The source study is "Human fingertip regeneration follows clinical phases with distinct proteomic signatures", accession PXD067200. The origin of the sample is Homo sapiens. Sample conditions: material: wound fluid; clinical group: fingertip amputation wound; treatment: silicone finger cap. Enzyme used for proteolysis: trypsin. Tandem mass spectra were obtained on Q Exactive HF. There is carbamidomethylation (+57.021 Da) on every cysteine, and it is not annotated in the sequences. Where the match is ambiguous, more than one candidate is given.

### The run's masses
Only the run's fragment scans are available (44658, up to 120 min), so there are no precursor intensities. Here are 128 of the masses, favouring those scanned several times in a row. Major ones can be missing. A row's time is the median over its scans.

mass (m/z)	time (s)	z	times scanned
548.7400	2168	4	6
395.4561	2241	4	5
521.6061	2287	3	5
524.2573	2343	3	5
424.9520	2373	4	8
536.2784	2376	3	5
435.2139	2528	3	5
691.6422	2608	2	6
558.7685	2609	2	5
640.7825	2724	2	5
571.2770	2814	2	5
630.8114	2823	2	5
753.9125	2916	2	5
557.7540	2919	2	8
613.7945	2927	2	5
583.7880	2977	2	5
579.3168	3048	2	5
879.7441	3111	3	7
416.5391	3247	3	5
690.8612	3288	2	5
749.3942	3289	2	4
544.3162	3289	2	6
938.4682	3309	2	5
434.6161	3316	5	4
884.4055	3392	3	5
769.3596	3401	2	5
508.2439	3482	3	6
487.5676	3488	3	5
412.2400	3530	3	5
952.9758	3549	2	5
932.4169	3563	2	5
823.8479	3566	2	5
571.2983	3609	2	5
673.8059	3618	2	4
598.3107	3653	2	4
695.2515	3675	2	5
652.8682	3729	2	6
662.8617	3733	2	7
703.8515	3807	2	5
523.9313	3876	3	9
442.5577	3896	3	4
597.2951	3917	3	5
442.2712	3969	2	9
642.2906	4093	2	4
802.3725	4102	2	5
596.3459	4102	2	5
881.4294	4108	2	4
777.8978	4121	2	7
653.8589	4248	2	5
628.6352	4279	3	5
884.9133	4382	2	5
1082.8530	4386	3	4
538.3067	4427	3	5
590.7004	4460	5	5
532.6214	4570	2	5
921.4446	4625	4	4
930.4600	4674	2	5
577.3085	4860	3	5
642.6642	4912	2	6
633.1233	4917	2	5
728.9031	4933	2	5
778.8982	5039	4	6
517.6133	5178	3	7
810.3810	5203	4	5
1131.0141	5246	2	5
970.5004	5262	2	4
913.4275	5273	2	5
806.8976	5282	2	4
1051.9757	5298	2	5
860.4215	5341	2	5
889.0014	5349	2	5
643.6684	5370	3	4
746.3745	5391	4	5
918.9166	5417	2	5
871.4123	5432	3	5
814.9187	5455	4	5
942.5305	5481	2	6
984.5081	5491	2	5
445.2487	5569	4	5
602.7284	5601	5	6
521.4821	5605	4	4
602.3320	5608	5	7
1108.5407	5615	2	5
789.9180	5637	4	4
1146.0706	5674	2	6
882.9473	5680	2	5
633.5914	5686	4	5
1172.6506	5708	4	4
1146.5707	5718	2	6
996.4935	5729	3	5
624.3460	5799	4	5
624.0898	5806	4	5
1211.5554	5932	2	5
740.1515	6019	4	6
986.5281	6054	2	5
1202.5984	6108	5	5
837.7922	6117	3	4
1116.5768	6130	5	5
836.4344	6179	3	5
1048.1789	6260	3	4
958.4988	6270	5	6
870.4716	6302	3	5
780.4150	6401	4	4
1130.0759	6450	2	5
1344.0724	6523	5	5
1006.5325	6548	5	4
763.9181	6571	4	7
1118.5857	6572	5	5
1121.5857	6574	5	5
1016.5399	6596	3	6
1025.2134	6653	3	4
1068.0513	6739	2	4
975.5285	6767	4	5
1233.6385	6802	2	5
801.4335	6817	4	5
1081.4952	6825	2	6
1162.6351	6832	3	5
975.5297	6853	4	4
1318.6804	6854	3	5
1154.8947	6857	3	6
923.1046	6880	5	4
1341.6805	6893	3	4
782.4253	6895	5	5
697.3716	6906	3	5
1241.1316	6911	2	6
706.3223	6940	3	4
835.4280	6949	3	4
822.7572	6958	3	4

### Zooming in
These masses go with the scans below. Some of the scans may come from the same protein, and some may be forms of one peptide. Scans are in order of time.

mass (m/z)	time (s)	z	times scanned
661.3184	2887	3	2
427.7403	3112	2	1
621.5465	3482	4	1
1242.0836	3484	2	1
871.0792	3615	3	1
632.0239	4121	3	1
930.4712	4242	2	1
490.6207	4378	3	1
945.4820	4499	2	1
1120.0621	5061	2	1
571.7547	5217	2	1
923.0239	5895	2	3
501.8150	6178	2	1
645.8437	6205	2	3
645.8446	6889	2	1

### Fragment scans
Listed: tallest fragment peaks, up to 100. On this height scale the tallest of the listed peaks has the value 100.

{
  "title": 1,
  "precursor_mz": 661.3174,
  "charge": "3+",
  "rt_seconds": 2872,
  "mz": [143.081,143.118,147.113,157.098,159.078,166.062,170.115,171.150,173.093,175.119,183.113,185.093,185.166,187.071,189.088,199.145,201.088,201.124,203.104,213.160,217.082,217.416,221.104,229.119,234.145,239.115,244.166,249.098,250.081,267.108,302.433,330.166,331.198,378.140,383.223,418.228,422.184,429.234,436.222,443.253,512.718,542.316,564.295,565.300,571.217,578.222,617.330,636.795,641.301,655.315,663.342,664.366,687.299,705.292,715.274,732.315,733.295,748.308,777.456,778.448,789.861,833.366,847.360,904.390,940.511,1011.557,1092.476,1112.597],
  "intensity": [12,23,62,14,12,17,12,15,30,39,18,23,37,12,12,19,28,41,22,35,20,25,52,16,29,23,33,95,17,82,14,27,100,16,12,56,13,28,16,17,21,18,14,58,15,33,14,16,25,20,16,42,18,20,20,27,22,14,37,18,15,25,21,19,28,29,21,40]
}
Peptide candidates:
* EHEEAHHTAYLVFSPSK	0.99
Source protein: Alpha-2-macroglobulin (A2M, P01023)
Peaks accounted for: 147.113 y1, 157.098 y3-H2O++, 173.093 int(TA), 185.093 int(SP), 185.166 int(LV-CO), 201.088 int(EA), 213.160 int(LV), 234.145 y2, 239.115 a2, 249.098 b2-H2O, 267.108 b2, 331.198 y3, 378.140 b3-H2O, 418.228 y4, 512.718 b9-H2O++, 565.300 y5, 578.222 b5-H2O, 655.315 precursor-H2O+++, 664.366 y6, 705.292 a6, 715.274 b6-H2O, 733.295 b6, 777.456 y7, 940.511 y8, 1011.557 y9, 1112.597 y10

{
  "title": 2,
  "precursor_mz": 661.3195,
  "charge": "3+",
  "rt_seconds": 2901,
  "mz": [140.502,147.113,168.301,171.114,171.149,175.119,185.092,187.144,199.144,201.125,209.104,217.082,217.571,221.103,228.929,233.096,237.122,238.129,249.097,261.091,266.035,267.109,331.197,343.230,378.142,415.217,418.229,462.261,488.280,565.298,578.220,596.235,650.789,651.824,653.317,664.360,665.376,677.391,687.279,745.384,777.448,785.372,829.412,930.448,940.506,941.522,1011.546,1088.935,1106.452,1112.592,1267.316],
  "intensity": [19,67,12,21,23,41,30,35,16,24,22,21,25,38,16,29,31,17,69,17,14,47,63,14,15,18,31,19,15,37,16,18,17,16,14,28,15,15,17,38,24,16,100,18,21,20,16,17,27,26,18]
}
Same precursor as scan 1 and at about the same time. Recurring here: scan 1's y3, y4, y5, y6, y7, y8, y9 and y10.
Peptide candidates:
* EHEEAHHTAYLVFSPSK	0.99
Source protein: Alpha-2-macroglobulin (A2M, P01023)
Peaks accounted for: 147.113 y1, 249.097 b2-H2O, 267.109 b2, 331.197 y3, 378.142 b3-H2O, 418.229 y4, 565.298 y5, 578.220 b5-H2O, 596.235 b5, 650.789 b11-H2O++, 664.360 y6, 777.448 y7, 940.506 y8, 1011.546 y9, 1112.592 y10

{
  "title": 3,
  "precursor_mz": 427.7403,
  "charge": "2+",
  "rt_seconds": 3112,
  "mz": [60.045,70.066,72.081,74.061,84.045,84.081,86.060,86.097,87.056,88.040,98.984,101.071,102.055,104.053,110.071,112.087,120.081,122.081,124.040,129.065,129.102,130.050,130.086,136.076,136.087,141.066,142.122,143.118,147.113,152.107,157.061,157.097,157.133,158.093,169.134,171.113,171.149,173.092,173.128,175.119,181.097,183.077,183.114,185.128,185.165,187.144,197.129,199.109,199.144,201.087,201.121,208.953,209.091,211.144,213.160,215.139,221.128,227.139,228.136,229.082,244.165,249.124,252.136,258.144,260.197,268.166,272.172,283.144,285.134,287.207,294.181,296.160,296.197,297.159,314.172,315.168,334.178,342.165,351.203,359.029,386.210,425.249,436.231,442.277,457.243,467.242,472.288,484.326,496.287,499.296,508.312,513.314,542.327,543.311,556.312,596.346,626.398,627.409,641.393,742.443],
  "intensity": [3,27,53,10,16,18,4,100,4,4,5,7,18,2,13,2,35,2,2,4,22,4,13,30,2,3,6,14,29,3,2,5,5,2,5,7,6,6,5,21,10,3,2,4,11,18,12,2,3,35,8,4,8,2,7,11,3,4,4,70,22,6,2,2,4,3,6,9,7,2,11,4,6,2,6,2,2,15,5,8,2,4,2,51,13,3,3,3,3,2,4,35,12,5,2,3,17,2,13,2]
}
Peptide candidates:
* (+26.02)-SDIAPVAR	0.80
Source protein: Alpha-2-macroglobulin (A2M, P01023), if the peptide is right
Peaks accounted for: 60.045 imm(S), 70.066 imm(P), 72.081 imm(V), 86.060 a1, 86.097 imm(L/I), 88.040 imm(D), 112.087 imm(R-NH3), 143.118 int(VA-CO), 157.133 int(IA-CO), 158.093 y1-NH3, 169.134 int(PV-CO), 171.113 int(VA), 175.119 y1, 185.128 int(IA), 197.129 int(PV), 201.087 a2, 229.082 b2, 268.166 int(APV), 314.172 a3, 342.165 b3, 425.249 y4-NH3, 442.277 y4, 496.287 y5-NH3, 513.314 y5, 626.398 y6

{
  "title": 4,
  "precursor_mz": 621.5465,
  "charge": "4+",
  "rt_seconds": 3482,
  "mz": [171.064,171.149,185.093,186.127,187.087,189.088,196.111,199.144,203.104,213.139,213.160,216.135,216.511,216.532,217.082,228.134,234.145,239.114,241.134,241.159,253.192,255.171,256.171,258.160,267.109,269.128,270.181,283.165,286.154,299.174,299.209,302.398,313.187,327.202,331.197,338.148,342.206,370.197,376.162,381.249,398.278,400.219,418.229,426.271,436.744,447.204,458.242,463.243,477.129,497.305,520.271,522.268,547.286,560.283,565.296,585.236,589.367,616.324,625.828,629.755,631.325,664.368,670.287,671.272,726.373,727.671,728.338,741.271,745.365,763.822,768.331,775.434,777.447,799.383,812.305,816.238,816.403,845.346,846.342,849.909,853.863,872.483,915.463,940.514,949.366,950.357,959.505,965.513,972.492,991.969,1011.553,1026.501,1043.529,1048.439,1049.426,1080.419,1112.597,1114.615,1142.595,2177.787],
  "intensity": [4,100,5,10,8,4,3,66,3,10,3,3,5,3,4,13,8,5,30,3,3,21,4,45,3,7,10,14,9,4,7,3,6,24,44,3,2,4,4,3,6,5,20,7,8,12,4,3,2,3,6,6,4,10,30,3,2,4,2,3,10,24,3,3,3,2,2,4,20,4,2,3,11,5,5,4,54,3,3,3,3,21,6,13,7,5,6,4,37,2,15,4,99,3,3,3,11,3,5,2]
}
Compared with scan 2, the neutral mass is about 501.22 Da heavier. Recurring here: scan 2's y3, y4, y5, y6, y7, y8, y9 and y10. Shifted by that mass: scan 2's b2 to 768.331 (b6 here).
Peptide candidates:
* WVSEEHEEAHHTAYLVFSPSK	0.99
Source protein: Alpha-2-macroglobulin (A2M, P01023)
Peaks accounted for: 216.135 y2-H2O, 234.145 y2, 258.160 a2, 286.154 b2, 313.187 y3-H2O, 331.197 y3, 338.148 int(EAH), 400.219 y4-H2O, 418.229 y4, 547.286 y5-H2O, 565.296 y5, 616.324 y11-H2O++, 664.368 y6, 768.331 b6, 777.447 y7, 849.909 y15-NH3++, 853.863 b14++, 940.514 y8, 1011.553 y9, 1112.597 y10

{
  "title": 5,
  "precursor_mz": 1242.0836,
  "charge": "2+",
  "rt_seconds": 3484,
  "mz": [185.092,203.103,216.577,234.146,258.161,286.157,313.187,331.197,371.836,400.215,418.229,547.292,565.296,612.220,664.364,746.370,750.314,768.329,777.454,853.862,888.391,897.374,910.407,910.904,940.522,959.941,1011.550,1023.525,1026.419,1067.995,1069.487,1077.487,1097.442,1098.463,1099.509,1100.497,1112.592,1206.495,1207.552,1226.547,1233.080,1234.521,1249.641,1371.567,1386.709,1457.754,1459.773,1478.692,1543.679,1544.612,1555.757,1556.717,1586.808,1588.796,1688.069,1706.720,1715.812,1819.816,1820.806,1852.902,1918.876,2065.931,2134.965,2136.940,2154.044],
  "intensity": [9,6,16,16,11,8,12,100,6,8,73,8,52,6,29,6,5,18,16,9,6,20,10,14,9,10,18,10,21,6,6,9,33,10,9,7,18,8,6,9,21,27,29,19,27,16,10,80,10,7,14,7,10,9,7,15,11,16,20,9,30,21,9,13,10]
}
Same neutral mass as scan 4, in a different charge state and at about the same time. Recurring here: that scan's y3, y4, y5, y6, y7, y8, y9 and y10.
Peptide candidates:
* WVSEEHEEAHHTAYLVFSPSK	0.99
Source protein: Alpha-2-macroglobulin (A2M, P01023)
Peaks accounted for: 185.092 int(SP), 234.146 y2, 258.161 a2, 286.157 b2, 313.187 y3-H2O, 331.197 y3, 400.215 y4-H2O, 418.229 y4, 547.292 y5-H2O, 565.296 y5, 664.364 y6, 750.314 b6-H2O, 768.329 b6, 777.454 y7, 853.862 b14++, 897.374 b7, 910.407 b15++, 910.904 b15++ 13C, 940.522 y8, 959.941 b16++, 1011.550 y9, 1026.419 b8, 1067.995 b18-H2O++, 1097.442 b9, 1099.509 y19++, 1112.592 y10, 1233.080 precursor-H2O++, 1234.521 b10, 1249.641 y11, 1371.567 b11, 1386.709 y12, 1457.754 y13, 1543.679 b13, 1586.808 y14, 1706.720 b14, 1715.812 y15, 1819.816 b15, 1820.806 b15 13C, 1852.902 y16, 1918.876 b16, 2065.931 b17, 2134.965 b18-H2O

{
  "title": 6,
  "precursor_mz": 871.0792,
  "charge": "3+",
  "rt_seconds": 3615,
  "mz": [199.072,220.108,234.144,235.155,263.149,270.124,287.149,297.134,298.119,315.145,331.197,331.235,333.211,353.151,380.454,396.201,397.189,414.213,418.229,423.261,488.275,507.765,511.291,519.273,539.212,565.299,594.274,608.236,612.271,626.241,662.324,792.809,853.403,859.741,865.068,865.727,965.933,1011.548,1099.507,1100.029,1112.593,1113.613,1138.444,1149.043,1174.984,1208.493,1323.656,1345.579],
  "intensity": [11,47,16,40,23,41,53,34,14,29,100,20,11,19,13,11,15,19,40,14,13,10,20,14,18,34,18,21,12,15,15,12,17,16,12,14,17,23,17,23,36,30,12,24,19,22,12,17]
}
Relative to scan 4, the neutral mass is about 128.06 Da heavier. The peaks in common include scan 4's y2, y3, y4, y5, y9 and y10. Moved by the same mass: scan 4's b2 to 414.213 (b3 here).
Peptide candidates:
* QWVSEEHEEAHHTAYLVFSPSK	0.90
Source protein: Alpha-2-macroglobulin (A2M, P01023)
Peaks accounted for: 234.144 y2, 287.149 a2, 297.134 b2-H2O, 298.119 b2-NH3, 315.145 b2, 331.197 y3, 396.201 b3-H2O, 397.189 b3-NH3, 414.213 b3, 418.229 y4, 565.299 y5, 612.271 b5-H2O, 865.068 precursor-H2O+++, 1011.548 y9, 1099.507 y19++, 1112.593 y10, 1149.043 y20++, 1208.493 b10-NH3

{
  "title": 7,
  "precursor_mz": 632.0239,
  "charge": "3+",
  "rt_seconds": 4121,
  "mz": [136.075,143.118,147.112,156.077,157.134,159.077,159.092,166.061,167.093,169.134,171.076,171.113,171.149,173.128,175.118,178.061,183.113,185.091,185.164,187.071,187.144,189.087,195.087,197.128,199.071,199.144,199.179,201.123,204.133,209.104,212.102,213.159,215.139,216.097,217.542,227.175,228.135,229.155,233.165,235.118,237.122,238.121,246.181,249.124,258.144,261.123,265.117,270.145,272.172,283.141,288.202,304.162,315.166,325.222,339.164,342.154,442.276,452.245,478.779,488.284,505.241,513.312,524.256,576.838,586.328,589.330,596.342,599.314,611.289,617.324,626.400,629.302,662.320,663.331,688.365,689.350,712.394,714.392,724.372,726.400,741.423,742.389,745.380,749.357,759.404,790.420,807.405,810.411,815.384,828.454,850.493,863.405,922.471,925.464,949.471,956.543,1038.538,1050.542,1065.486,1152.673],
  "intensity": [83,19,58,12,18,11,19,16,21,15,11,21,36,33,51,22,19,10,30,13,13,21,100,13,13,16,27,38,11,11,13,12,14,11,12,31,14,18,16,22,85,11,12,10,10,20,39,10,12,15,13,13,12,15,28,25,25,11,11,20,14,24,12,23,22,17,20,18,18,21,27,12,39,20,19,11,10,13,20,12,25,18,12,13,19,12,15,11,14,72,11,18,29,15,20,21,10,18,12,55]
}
Peptide candidates:
* GHFSISIPVKSDIAPVAR	0.99
Source protein: Alpha-2-macroglobulin (A2M, P01023)
Peaks accounted for: 167.093 a2, 175.118 y1, 195.087 b2, 325.222 int(PVK), 342.154 b3, 442.276 y4, 478.779 y9++, 513.312 y5, 524.256 b5-H2O, 576.838 y11++, 611.289 b6-H2O, 626.400 y6, 629.302 b6, 714.392 a7, 724.372 b7-H2O, 741.423 y7, 742.389 b7, 828.454 y8, 850.493 y16++, 956.543 y9, 1152.673 y11

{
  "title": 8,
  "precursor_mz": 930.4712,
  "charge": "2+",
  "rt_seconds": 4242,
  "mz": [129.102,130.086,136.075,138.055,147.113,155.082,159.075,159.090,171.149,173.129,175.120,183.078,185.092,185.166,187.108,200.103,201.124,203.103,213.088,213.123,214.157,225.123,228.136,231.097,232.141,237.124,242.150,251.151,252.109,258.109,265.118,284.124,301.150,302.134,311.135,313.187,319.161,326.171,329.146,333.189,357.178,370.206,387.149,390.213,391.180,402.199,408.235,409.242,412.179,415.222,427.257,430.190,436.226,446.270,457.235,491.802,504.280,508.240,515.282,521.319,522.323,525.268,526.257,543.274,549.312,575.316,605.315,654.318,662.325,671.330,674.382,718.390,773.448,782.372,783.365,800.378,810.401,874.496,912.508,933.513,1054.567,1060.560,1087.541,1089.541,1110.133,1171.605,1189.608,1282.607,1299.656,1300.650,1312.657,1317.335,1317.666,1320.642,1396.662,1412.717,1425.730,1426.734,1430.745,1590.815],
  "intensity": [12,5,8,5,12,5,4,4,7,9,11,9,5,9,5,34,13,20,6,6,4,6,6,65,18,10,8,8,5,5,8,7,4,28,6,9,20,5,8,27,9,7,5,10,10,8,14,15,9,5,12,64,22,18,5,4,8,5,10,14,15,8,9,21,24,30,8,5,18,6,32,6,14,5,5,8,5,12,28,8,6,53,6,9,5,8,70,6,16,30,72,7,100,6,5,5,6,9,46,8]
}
Peptide candidates:
* TEAQIQEEGTVVELTGR	0.99
Source protein: Alpha-2-macroglobulin (A2M, P01023)
Peaks accounted for: 159.075 int(GT), 173.129 int(TV-CO), 175.120 y1, 200.103 int(AQ), 201.124 int(TV), 203.103 a2, 213.088 b2-H2O, 214.157 int(QI-CO), 231.097 b2, 232.141 y2, 242.150 int(QI), 258.109 int(QE), 284.124 b3-H2O, 302.134 b3, 311.135 int(EAQ-H2O), 313.187 int(AQI), 329.146 int(EAQ), 333.189 y3, 370.206 int(QIQ), 387.149 int(QEE), 402.199 a4, 412.179 b4-H2O, 430.190 b4, 446.270 y4, 515.282 a5, 525.268 b5-H2O, 526.257 b5-NH3, 543.274 b5, 575.316 y5, 654.318 b6-NH3, 671.330 b6, 674.382 y6, 773.448 y7, 782.372 b7-H2O, 783.365 b7-NH3, 800.378 b7, 874.496 y8, 1060.560 y10, 1171.605 y11-H2O, 1189.608 y11, 1299.656 y12-H2O, 1300.650 y12-NH3, 1317.666 y12, 1396.662 b13-H2O, 1412.717 y13-H2O, 1430.745 y13

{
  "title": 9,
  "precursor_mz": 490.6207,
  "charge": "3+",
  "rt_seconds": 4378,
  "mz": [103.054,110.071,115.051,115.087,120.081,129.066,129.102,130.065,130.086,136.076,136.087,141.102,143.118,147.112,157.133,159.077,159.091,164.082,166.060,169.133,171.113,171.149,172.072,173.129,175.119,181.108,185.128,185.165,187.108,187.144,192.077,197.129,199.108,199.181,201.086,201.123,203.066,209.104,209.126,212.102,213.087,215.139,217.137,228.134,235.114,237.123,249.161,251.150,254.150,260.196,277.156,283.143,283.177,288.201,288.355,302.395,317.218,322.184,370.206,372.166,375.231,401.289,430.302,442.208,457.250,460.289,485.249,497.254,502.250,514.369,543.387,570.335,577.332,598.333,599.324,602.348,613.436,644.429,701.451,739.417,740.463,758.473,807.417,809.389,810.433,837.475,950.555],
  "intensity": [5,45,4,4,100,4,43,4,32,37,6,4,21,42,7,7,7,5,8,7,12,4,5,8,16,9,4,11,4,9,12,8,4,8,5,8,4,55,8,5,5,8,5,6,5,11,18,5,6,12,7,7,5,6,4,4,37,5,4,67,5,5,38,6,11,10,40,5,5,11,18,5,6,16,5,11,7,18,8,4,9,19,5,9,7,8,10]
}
Peptide candidates:
* AHYILNGGTLLGLK	0.99
Source protein: Alpha-2-macroglobulin (A2M, P01023)
Peaks accounted for: 110.071 imm(H), 115.051 int(GG), 129.102 y1-H2O, 130.086 y1-NH3, 136.076 imm(Y), 143.118 int(LG-CO), 147.112 y1, 159.077 int(GT), 171.113 int(LG), 172.072 int(NG), 181.108 a2, 187.144 int(TL-CO), 197.129 int(TL-H2O), 209.104 b2, 215.139 int(TL), 228.134 int(LN), 249.161 int(YI-CO), 260.196 y2, 277.156 int(YI), 317.218 y3, 372.166 b3, 430.302 y4, 485.249 b4, 543.387 y5, 570.335 a5, 598.333 b5, 644.429 y6, 701.451 y7, 740.463 y8-H2O, 758.473 y8, 809.389 b8-NH3

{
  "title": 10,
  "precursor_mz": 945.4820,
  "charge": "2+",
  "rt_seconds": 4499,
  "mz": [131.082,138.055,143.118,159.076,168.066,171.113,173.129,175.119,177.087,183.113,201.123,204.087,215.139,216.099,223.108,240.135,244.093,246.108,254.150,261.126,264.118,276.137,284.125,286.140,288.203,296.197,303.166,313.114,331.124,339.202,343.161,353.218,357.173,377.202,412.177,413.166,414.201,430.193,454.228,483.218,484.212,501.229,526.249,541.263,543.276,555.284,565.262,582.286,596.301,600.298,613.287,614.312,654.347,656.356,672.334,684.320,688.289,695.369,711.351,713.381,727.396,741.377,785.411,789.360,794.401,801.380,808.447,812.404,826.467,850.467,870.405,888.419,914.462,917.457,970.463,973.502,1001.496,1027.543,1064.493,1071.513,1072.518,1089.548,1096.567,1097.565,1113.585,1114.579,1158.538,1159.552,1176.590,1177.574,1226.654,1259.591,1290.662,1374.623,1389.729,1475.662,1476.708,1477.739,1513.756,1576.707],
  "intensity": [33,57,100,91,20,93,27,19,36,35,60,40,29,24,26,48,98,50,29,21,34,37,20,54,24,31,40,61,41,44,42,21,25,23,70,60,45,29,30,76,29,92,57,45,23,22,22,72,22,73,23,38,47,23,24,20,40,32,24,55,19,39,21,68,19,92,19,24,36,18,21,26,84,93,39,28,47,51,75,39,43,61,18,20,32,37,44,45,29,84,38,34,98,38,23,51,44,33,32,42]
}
Peptide candidates:
* AVDQSVLLM(+15.99)KPDAELSAS	0.99
Source protein: Alpha-2-macroglobulin (A2M, P01023)
Peaks accounted for: 143.118 a2, 159.076 y2-H2O, 171.113 b2, 177.087 y2, 246.108 y3-H2O, 264.118 y3, 284.125 int(PDA), 286.140 b3, 313.114 int(DQS-H2O), 331.124 int(DQS), 343.161 int(VDQ), 377.202 y4, 413.166 int(PDAE), 414.201 b4, 430.193 int(VDQS), 483.218 b5-H2O, 501.229 b5, 526.249 int(PDAEL), 582.286 b6-H2O, 600.298 b6, 613.287 int(PDAELS), 695.369 y13++, 713.381 b7, 789.360 y8, 794.401 y15-NH3++, 826.467 b8, 917.457 y9, 973.502 b9, 1064.493 y10, 1113.585 y11-CH4SO, 1114.579 y11-CH4SO 13C, 1177.574 y11, 1226.654 y12-CH4SO, 1290.662 y12, 1389.729 y13, 1513.756 b14

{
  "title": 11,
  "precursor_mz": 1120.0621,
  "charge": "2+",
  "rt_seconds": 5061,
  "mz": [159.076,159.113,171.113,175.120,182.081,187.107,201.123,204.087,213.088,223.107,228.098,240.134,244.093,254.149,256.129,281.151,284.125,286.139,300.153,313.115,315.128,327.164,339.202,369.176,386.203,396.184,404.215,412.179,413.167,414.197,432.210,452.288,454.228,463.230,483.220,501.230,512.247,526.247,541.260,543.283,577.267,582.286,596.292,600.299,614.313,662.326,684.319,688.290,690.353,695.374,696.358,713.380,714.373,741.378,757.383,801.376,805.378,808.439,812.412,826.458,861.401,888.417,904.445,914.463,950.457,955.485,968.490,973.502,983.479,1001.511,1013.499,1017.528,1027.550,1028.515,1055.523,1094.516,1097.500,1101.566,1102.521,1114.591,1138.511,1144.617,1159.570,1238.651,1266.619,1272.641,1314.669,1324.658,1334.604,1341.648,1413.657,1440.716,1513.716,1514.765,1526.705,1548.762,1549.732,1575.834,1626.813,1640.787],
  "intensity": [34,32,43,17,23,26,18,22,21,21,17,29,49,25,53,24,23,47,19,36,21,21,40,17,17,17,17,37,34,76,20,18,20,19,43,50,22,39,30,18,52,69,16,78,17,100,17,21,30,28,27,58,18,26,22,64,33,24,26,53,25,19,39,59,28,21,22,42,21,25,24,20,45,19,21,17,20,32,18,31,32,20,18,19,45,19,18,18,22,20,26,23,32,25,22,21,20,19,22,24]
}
Compared with scan 10, the neutral mass is about 349.16 Da heavier. Shared peaks include that scan's b2, b3, b4, b5, b6, b7, b8 and b9. Moved by the same mass: scan 10's y2 to 526.247 (y5 here), y8 to 1138.511 (y11 here), y9 to 1266.619 (y12 here), y10 to 1413.657 (y13 here).
Peptide candidates:
* AVDQSVLLM(+15.99)KPDAELSASSVY	0.99
Source protein: Alpha-2-macroglobulin (A2M, P01023)
Peaks accounted for: 171.113 b2, 182.081 y1, 281.151 y2, 284.125 int(PDA), 286.139 b3, 386.203 a4, 396.184 b4-H2O, 413.167 int(PDAE), 414.197 b4, 483.220 b5-H2O, 501.230 b5, 526.247 y5, 582.286 b6-H2O, 600.299 b6, 695.374 b7-H2O, 696.358 b7-NH3, 713.380 b7, 757.383 b14++, 826.458 b8, 955.485 b9-H2O, 968.490 y18-H2O++, 973.502 b9, 1138.511 y11, 1266.619 y12, 1413.657 y13

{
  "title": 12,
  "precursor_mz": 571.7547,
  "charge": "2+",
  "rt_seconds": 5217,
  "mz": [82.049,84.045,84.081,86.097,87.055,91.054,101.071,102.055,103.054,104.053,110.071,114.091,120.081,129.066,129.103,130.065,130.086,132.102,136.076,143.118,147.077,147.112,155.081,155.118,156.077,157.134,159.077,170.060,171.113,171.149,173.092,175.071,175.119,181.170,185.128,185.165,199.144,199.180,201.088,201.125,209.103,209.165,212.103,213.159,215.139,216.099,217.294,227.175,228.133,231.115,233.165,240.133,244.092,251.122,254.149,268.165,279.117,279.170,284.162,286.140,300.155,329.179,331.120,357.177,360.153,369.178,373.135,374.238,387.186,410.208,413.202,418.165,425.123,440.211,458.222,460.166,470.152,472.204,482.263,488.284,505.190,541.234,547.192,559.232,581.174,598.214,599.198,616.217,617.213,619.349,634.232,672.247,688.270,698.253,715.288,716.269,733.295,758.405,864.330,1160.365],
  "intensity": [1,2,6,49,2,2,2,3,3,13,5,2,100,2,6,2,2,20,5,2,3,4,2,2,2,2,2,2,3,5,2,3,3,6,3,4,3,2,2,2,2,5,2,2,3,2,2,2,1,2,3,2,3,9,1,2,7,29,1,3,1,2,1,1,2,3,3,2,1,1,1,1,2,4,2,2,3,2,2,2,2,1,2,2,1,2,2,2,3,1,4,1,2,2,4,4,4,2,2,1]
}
Peptide candidates:
* SSSNEEVMFL	0.99
Source protein: Alpha-2-macroglobulin (A2M, P01023)
Peaks accounted for: 84.045 imm(E-H2O), 86.097 imm(L/I), 87.055 imm(N), 102.055 imm(E), 104.053 imm(M), 114.091 y1-H2O, 120.081 imm(F), 132.102 y1, 147.077 a2, 175.071 b2, 231.115 int(VM), 244.092 b3-H2O, 251.122 int(MF-CO), 279.117 int(MF), 279.170 y2, 373.135 int(NEE), 410.208 y3, 460.166 int(SNEE), 472.204 int(NEEV), 505.190 b5, 616.217 b6-H2O, 617.213 b6-NH3, 634.232 b6, 715.288 b7-H2O, 716.269 b7-NH3, 733.295 b7, 864.330 b8

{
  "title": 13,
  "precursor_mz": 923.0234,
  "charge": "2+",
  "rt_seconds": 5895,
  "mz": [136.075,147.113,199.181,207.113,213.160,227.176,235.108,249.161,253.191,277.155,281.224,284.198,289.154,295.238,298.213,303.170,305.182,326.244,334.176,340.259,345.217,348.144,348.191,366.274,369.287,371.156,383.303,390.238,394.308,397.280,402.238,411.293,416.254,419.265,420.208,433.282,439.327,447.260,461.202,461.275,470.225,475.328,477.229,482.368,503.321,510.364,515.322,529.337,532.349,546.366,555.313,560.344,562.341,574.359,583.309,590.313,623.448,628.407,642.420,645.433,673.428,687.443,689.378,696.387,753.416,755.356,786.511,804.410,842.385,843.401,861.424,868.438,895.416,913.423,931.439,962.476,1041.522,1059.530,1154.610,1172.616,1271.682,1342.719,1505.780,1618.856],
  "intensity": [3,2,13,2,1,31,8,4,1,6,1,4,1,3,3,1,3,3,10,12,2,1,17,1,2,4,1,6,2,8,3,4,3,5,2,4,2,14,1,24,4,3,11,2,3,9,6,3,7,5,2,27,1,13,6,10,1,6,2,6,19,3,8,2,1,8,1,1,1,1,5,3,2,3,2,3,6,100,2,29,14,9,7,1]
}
Peptide candidates:
* LLIYAVLPTGDVIGDSAK	0.99
Source protein: Alpha-2-macroglobulin (A2M, P01023)
Peaks accounted for: 136.075 imm(Y), 147.113 y1, 199.181 a2, 207.113 int(YA-CO), 213.160 int(VL), 227.176 b2, 235.108 int(YA), 249.161 int(IY-CO), 277.155 int(IY), 284.198 int(AVL), 305.182 y3, 334.176 int(YAV), 340.259 b3, 348.191 int(IYA), 371.156 int(PTGD), 390.238 int(LIY), 420.208 y4, 447.260 int(IYAV), 461.275 int(LIYA), 470.225 int(PTGDV), 475.328 a4, 477.229 y5, 503.321 b4, 546.366 a5, 574.359 b5, 583.309 int(PTGDVI), 590.313 y6, 645.433 a6, 673.428 b6, 689.378 y7, 786.511 b7, 804.410 y8, 861.424 y9, 962.476 y10, 1041.522 y11-H2O, 1059.530 y11, 1154.610 y12-H2O, 1172.616 y12, 1271.682 y13, 1342.719 y14, 1505.780 y15, 1618.856 y16

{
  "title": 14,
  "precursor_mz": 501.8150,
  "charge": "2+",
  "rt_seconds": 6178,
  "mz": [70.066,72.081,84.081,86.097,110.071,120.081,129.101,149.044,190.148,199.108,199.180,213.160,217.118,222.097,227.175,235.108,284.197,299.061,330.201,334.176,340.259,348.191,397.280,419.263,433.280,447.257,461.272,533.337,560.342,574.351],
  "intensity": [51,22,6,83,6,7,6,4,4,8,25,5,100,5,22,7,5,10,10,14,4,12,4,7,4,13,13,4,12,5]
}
Compared with scan 13, the neutral mass is about 842.42 Da lighter. Shared peaks include scan 13's b2 and b3. Moved by the same mass: that scan's y11 to 217.118 (y2 here), y12 to 330.201 (y3 here).
Peptide candidates:
* LLIYAVLPT	0.99
Source protein: Alpha-2-macroglobulin (A2M, P01023)
Peaks accounted for: 70.066 imm(P), 72.081 imm(V), 86.097 imm(L/I), 199.108 y2-H2O, 199.180 a2, 213.160 int(VL), 217.118 y2, 227.175 b2, 235.108 int(YA), 284.197 int(AVL), 330.201 y3, 334.176 int(YAV), 340.259 b3, 348.191 int(IYA), 447.257 int(IYAV), 461.272 int(LIYA)

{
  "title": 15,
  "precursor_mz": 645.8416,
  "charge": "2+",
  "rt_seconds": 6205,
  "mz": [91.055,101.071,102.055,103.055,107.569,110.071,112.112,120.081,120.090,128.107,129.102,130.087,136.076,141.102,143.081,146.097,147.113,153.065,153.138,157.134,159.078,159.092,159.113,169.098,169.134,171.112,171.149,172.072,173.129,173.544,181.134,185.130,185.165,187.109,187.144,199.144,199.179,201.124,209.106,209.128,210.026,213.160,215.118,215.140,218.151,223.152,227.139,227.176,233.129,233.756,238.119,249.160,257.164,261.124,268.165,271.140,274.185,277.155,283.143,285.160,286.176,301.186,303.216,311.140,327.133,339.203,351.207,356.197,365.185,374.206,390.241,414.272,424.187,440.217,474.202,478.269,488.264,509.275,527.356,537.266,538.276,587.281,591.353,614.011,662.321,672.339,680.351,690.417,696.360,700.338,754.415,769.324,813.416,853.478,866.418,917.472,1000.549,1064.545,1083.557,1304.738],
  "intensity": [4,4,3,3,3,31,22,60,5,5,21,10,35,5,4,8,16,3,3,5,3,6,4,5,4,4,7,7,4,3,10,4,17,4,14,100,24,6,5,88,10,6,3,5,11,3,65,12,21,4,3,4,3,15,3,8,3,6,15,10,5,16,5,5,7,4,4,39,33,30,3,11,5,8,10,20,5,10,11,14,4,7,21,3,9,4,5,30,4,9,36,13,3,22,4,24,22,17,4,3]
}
Peptide candidates:
* (+26.02)-LSFYYLIM(+15.99)AK	0.90
Source protein: Alpha-2-macroglobulin (A2M, P01023)
Peaks accounted for: 112.112 a1, 120.081 imm(F), 129.102 y1-H2O, 130.087 y1-NH3, 136.076 imm(Y), 147.113 y1, 199.144 a2, 199.179 int(LI-CO), 201.124 y2-NH3, 209.128 b2-H2O, 218.151 y2, 227.139 b2, 227.176 int(LI), 249.160 int(YL-CO), 261.124 int(IM(+15.99)), 277.155 int(YL), 283.143 int(FY-CO), 301.186 y3-CH4SO, 311.140 int(FY), 327.133 int(YY), 356.197 b3-H2O, 365.185 y3, 374.206 b3, 390.241 int(YLI), 414.272 y4-CH4SO, 440.217 int(YYL), 474.202 int(FYY), 478.269 y4, 509.275 a4, 527.356 y5-CH4SO, 537.266 b4, 587.281 int(FYYL), 591.353 y5, 672.339 a5, 690.417 y6-CH4SO, 700.338 b5, 754.415 y6, 813.416 b6, 853.478 y7-CH4SO, 917.472 y7, 1000.549 y8-CH4SO, 1064.545 y8

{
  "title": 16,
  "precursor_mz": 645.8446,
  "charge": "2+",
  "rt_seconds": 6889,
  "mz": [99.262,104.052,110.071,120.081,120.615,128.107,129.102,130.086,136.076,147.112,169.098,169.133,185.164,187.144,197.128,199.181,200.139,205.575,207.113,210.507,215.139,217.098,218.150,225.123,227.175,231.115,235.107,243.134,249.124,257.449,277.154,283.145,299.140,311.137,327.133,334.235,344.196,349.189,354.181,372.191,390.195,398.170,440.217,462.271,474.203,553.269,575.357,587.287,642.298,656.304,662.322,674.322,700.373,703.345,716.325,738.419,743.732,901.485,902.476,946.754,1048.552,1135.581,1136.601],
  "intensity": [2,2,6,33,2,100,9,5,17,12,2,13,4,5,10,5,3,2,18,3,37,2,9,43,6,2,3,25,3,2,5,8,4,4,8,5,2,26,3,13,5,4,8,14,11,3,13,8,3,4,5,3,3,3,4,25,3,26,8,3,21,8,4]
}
Peptide candidates:
* (+42.01)-LSFYYLIMAK	0.90
Source protein: Alpha-2-macroglobulin (A2M, P01023)
Peaks accounted for: 104.052 imm(M), 120.081 imm(F), 128.107 a1, 129.102 y1-H2O, 130.086 y1-NH3, 136.076 imm(Y), 147.112 y1, 199.181 int(LI-CO), 200.139 y2-H2O, 207.113 int(SF-CO), 215.139 a2, 217.098 int(SF-H2O), 218.150 y2, 225.123 b2-H2O, 227.175 int(LI), 235.107 int(SF), 243.134 b2, 277.154 int(YL), 283.145 int(FY-CO), 299.140 int(YY-CO), 311.137 int(FY), 327.133 int(YY), 349.189 y3, 372.191 b3-H2O, 390.195 b3, 398.170 int(SFY), 440.217 int(YYL), 462.271 y4, 474.203 int(FYY), 553.269 b4, 575.357 y5, 587.287 int(FYYL), 716.325 b5, 738.419 y6, 901.485 y7, 1048.552 y8, 1135.581 y9

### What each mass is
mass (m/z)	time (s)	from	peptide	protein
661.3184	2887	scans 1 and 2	EHEEAHHTAYLVFSPSK	A2M
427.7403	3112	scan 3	(+26.02)-SDIAPVAR (uncertain)	A2M, if the peptide is right
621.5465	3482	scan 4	WVSEEHEEAHHTAYLVFSPSK	A2M
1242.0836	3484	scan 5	WVSEEHEEAHHTAYLVFSPSK	A2M
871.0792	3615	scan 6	QWVSEEHEEAHHTAYLVFSPSK	A2M
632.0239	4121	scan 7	GHFSISIPVKSDIAPVAR	A2M
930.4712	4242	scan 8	TEAQIQEEGTVVELTGR	A2M
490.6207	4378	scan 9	AHYILNGGTLLGLK	A2M
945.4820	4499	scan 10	AVDQSVLLM(+15.99)KPDAELSAS	A2M
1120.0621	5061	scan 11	AVDQSVLLM(+15.99)KPDAELSASSVY	A2M
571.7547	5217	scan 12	SSSNEEVMFL	A2M
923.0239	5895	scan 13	LLIYAVLPTGDVIGDSAK	A2M
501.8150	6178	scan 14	LLIYAVLPT	A2M
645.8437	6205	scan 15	(+26.02)-LSFYYLIM(+15.99)AK	A2M
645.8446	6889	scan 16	(+42.01)-LSFYYLIMAK	A2M

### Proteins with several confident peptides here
- Scans 1, 2, 4, 5, 6, 7, 8, 9, 10, 11, 12, 13, 14, 15 and 16: 12 peptides of Alpha-2-macroglobulin (A2M, P01023). These scans cover residues 94-103, 322-338, 435-456, 478-491, 493-502, 522-557 and 599-619 of its 1474 residues. Scan 3 may belong here too.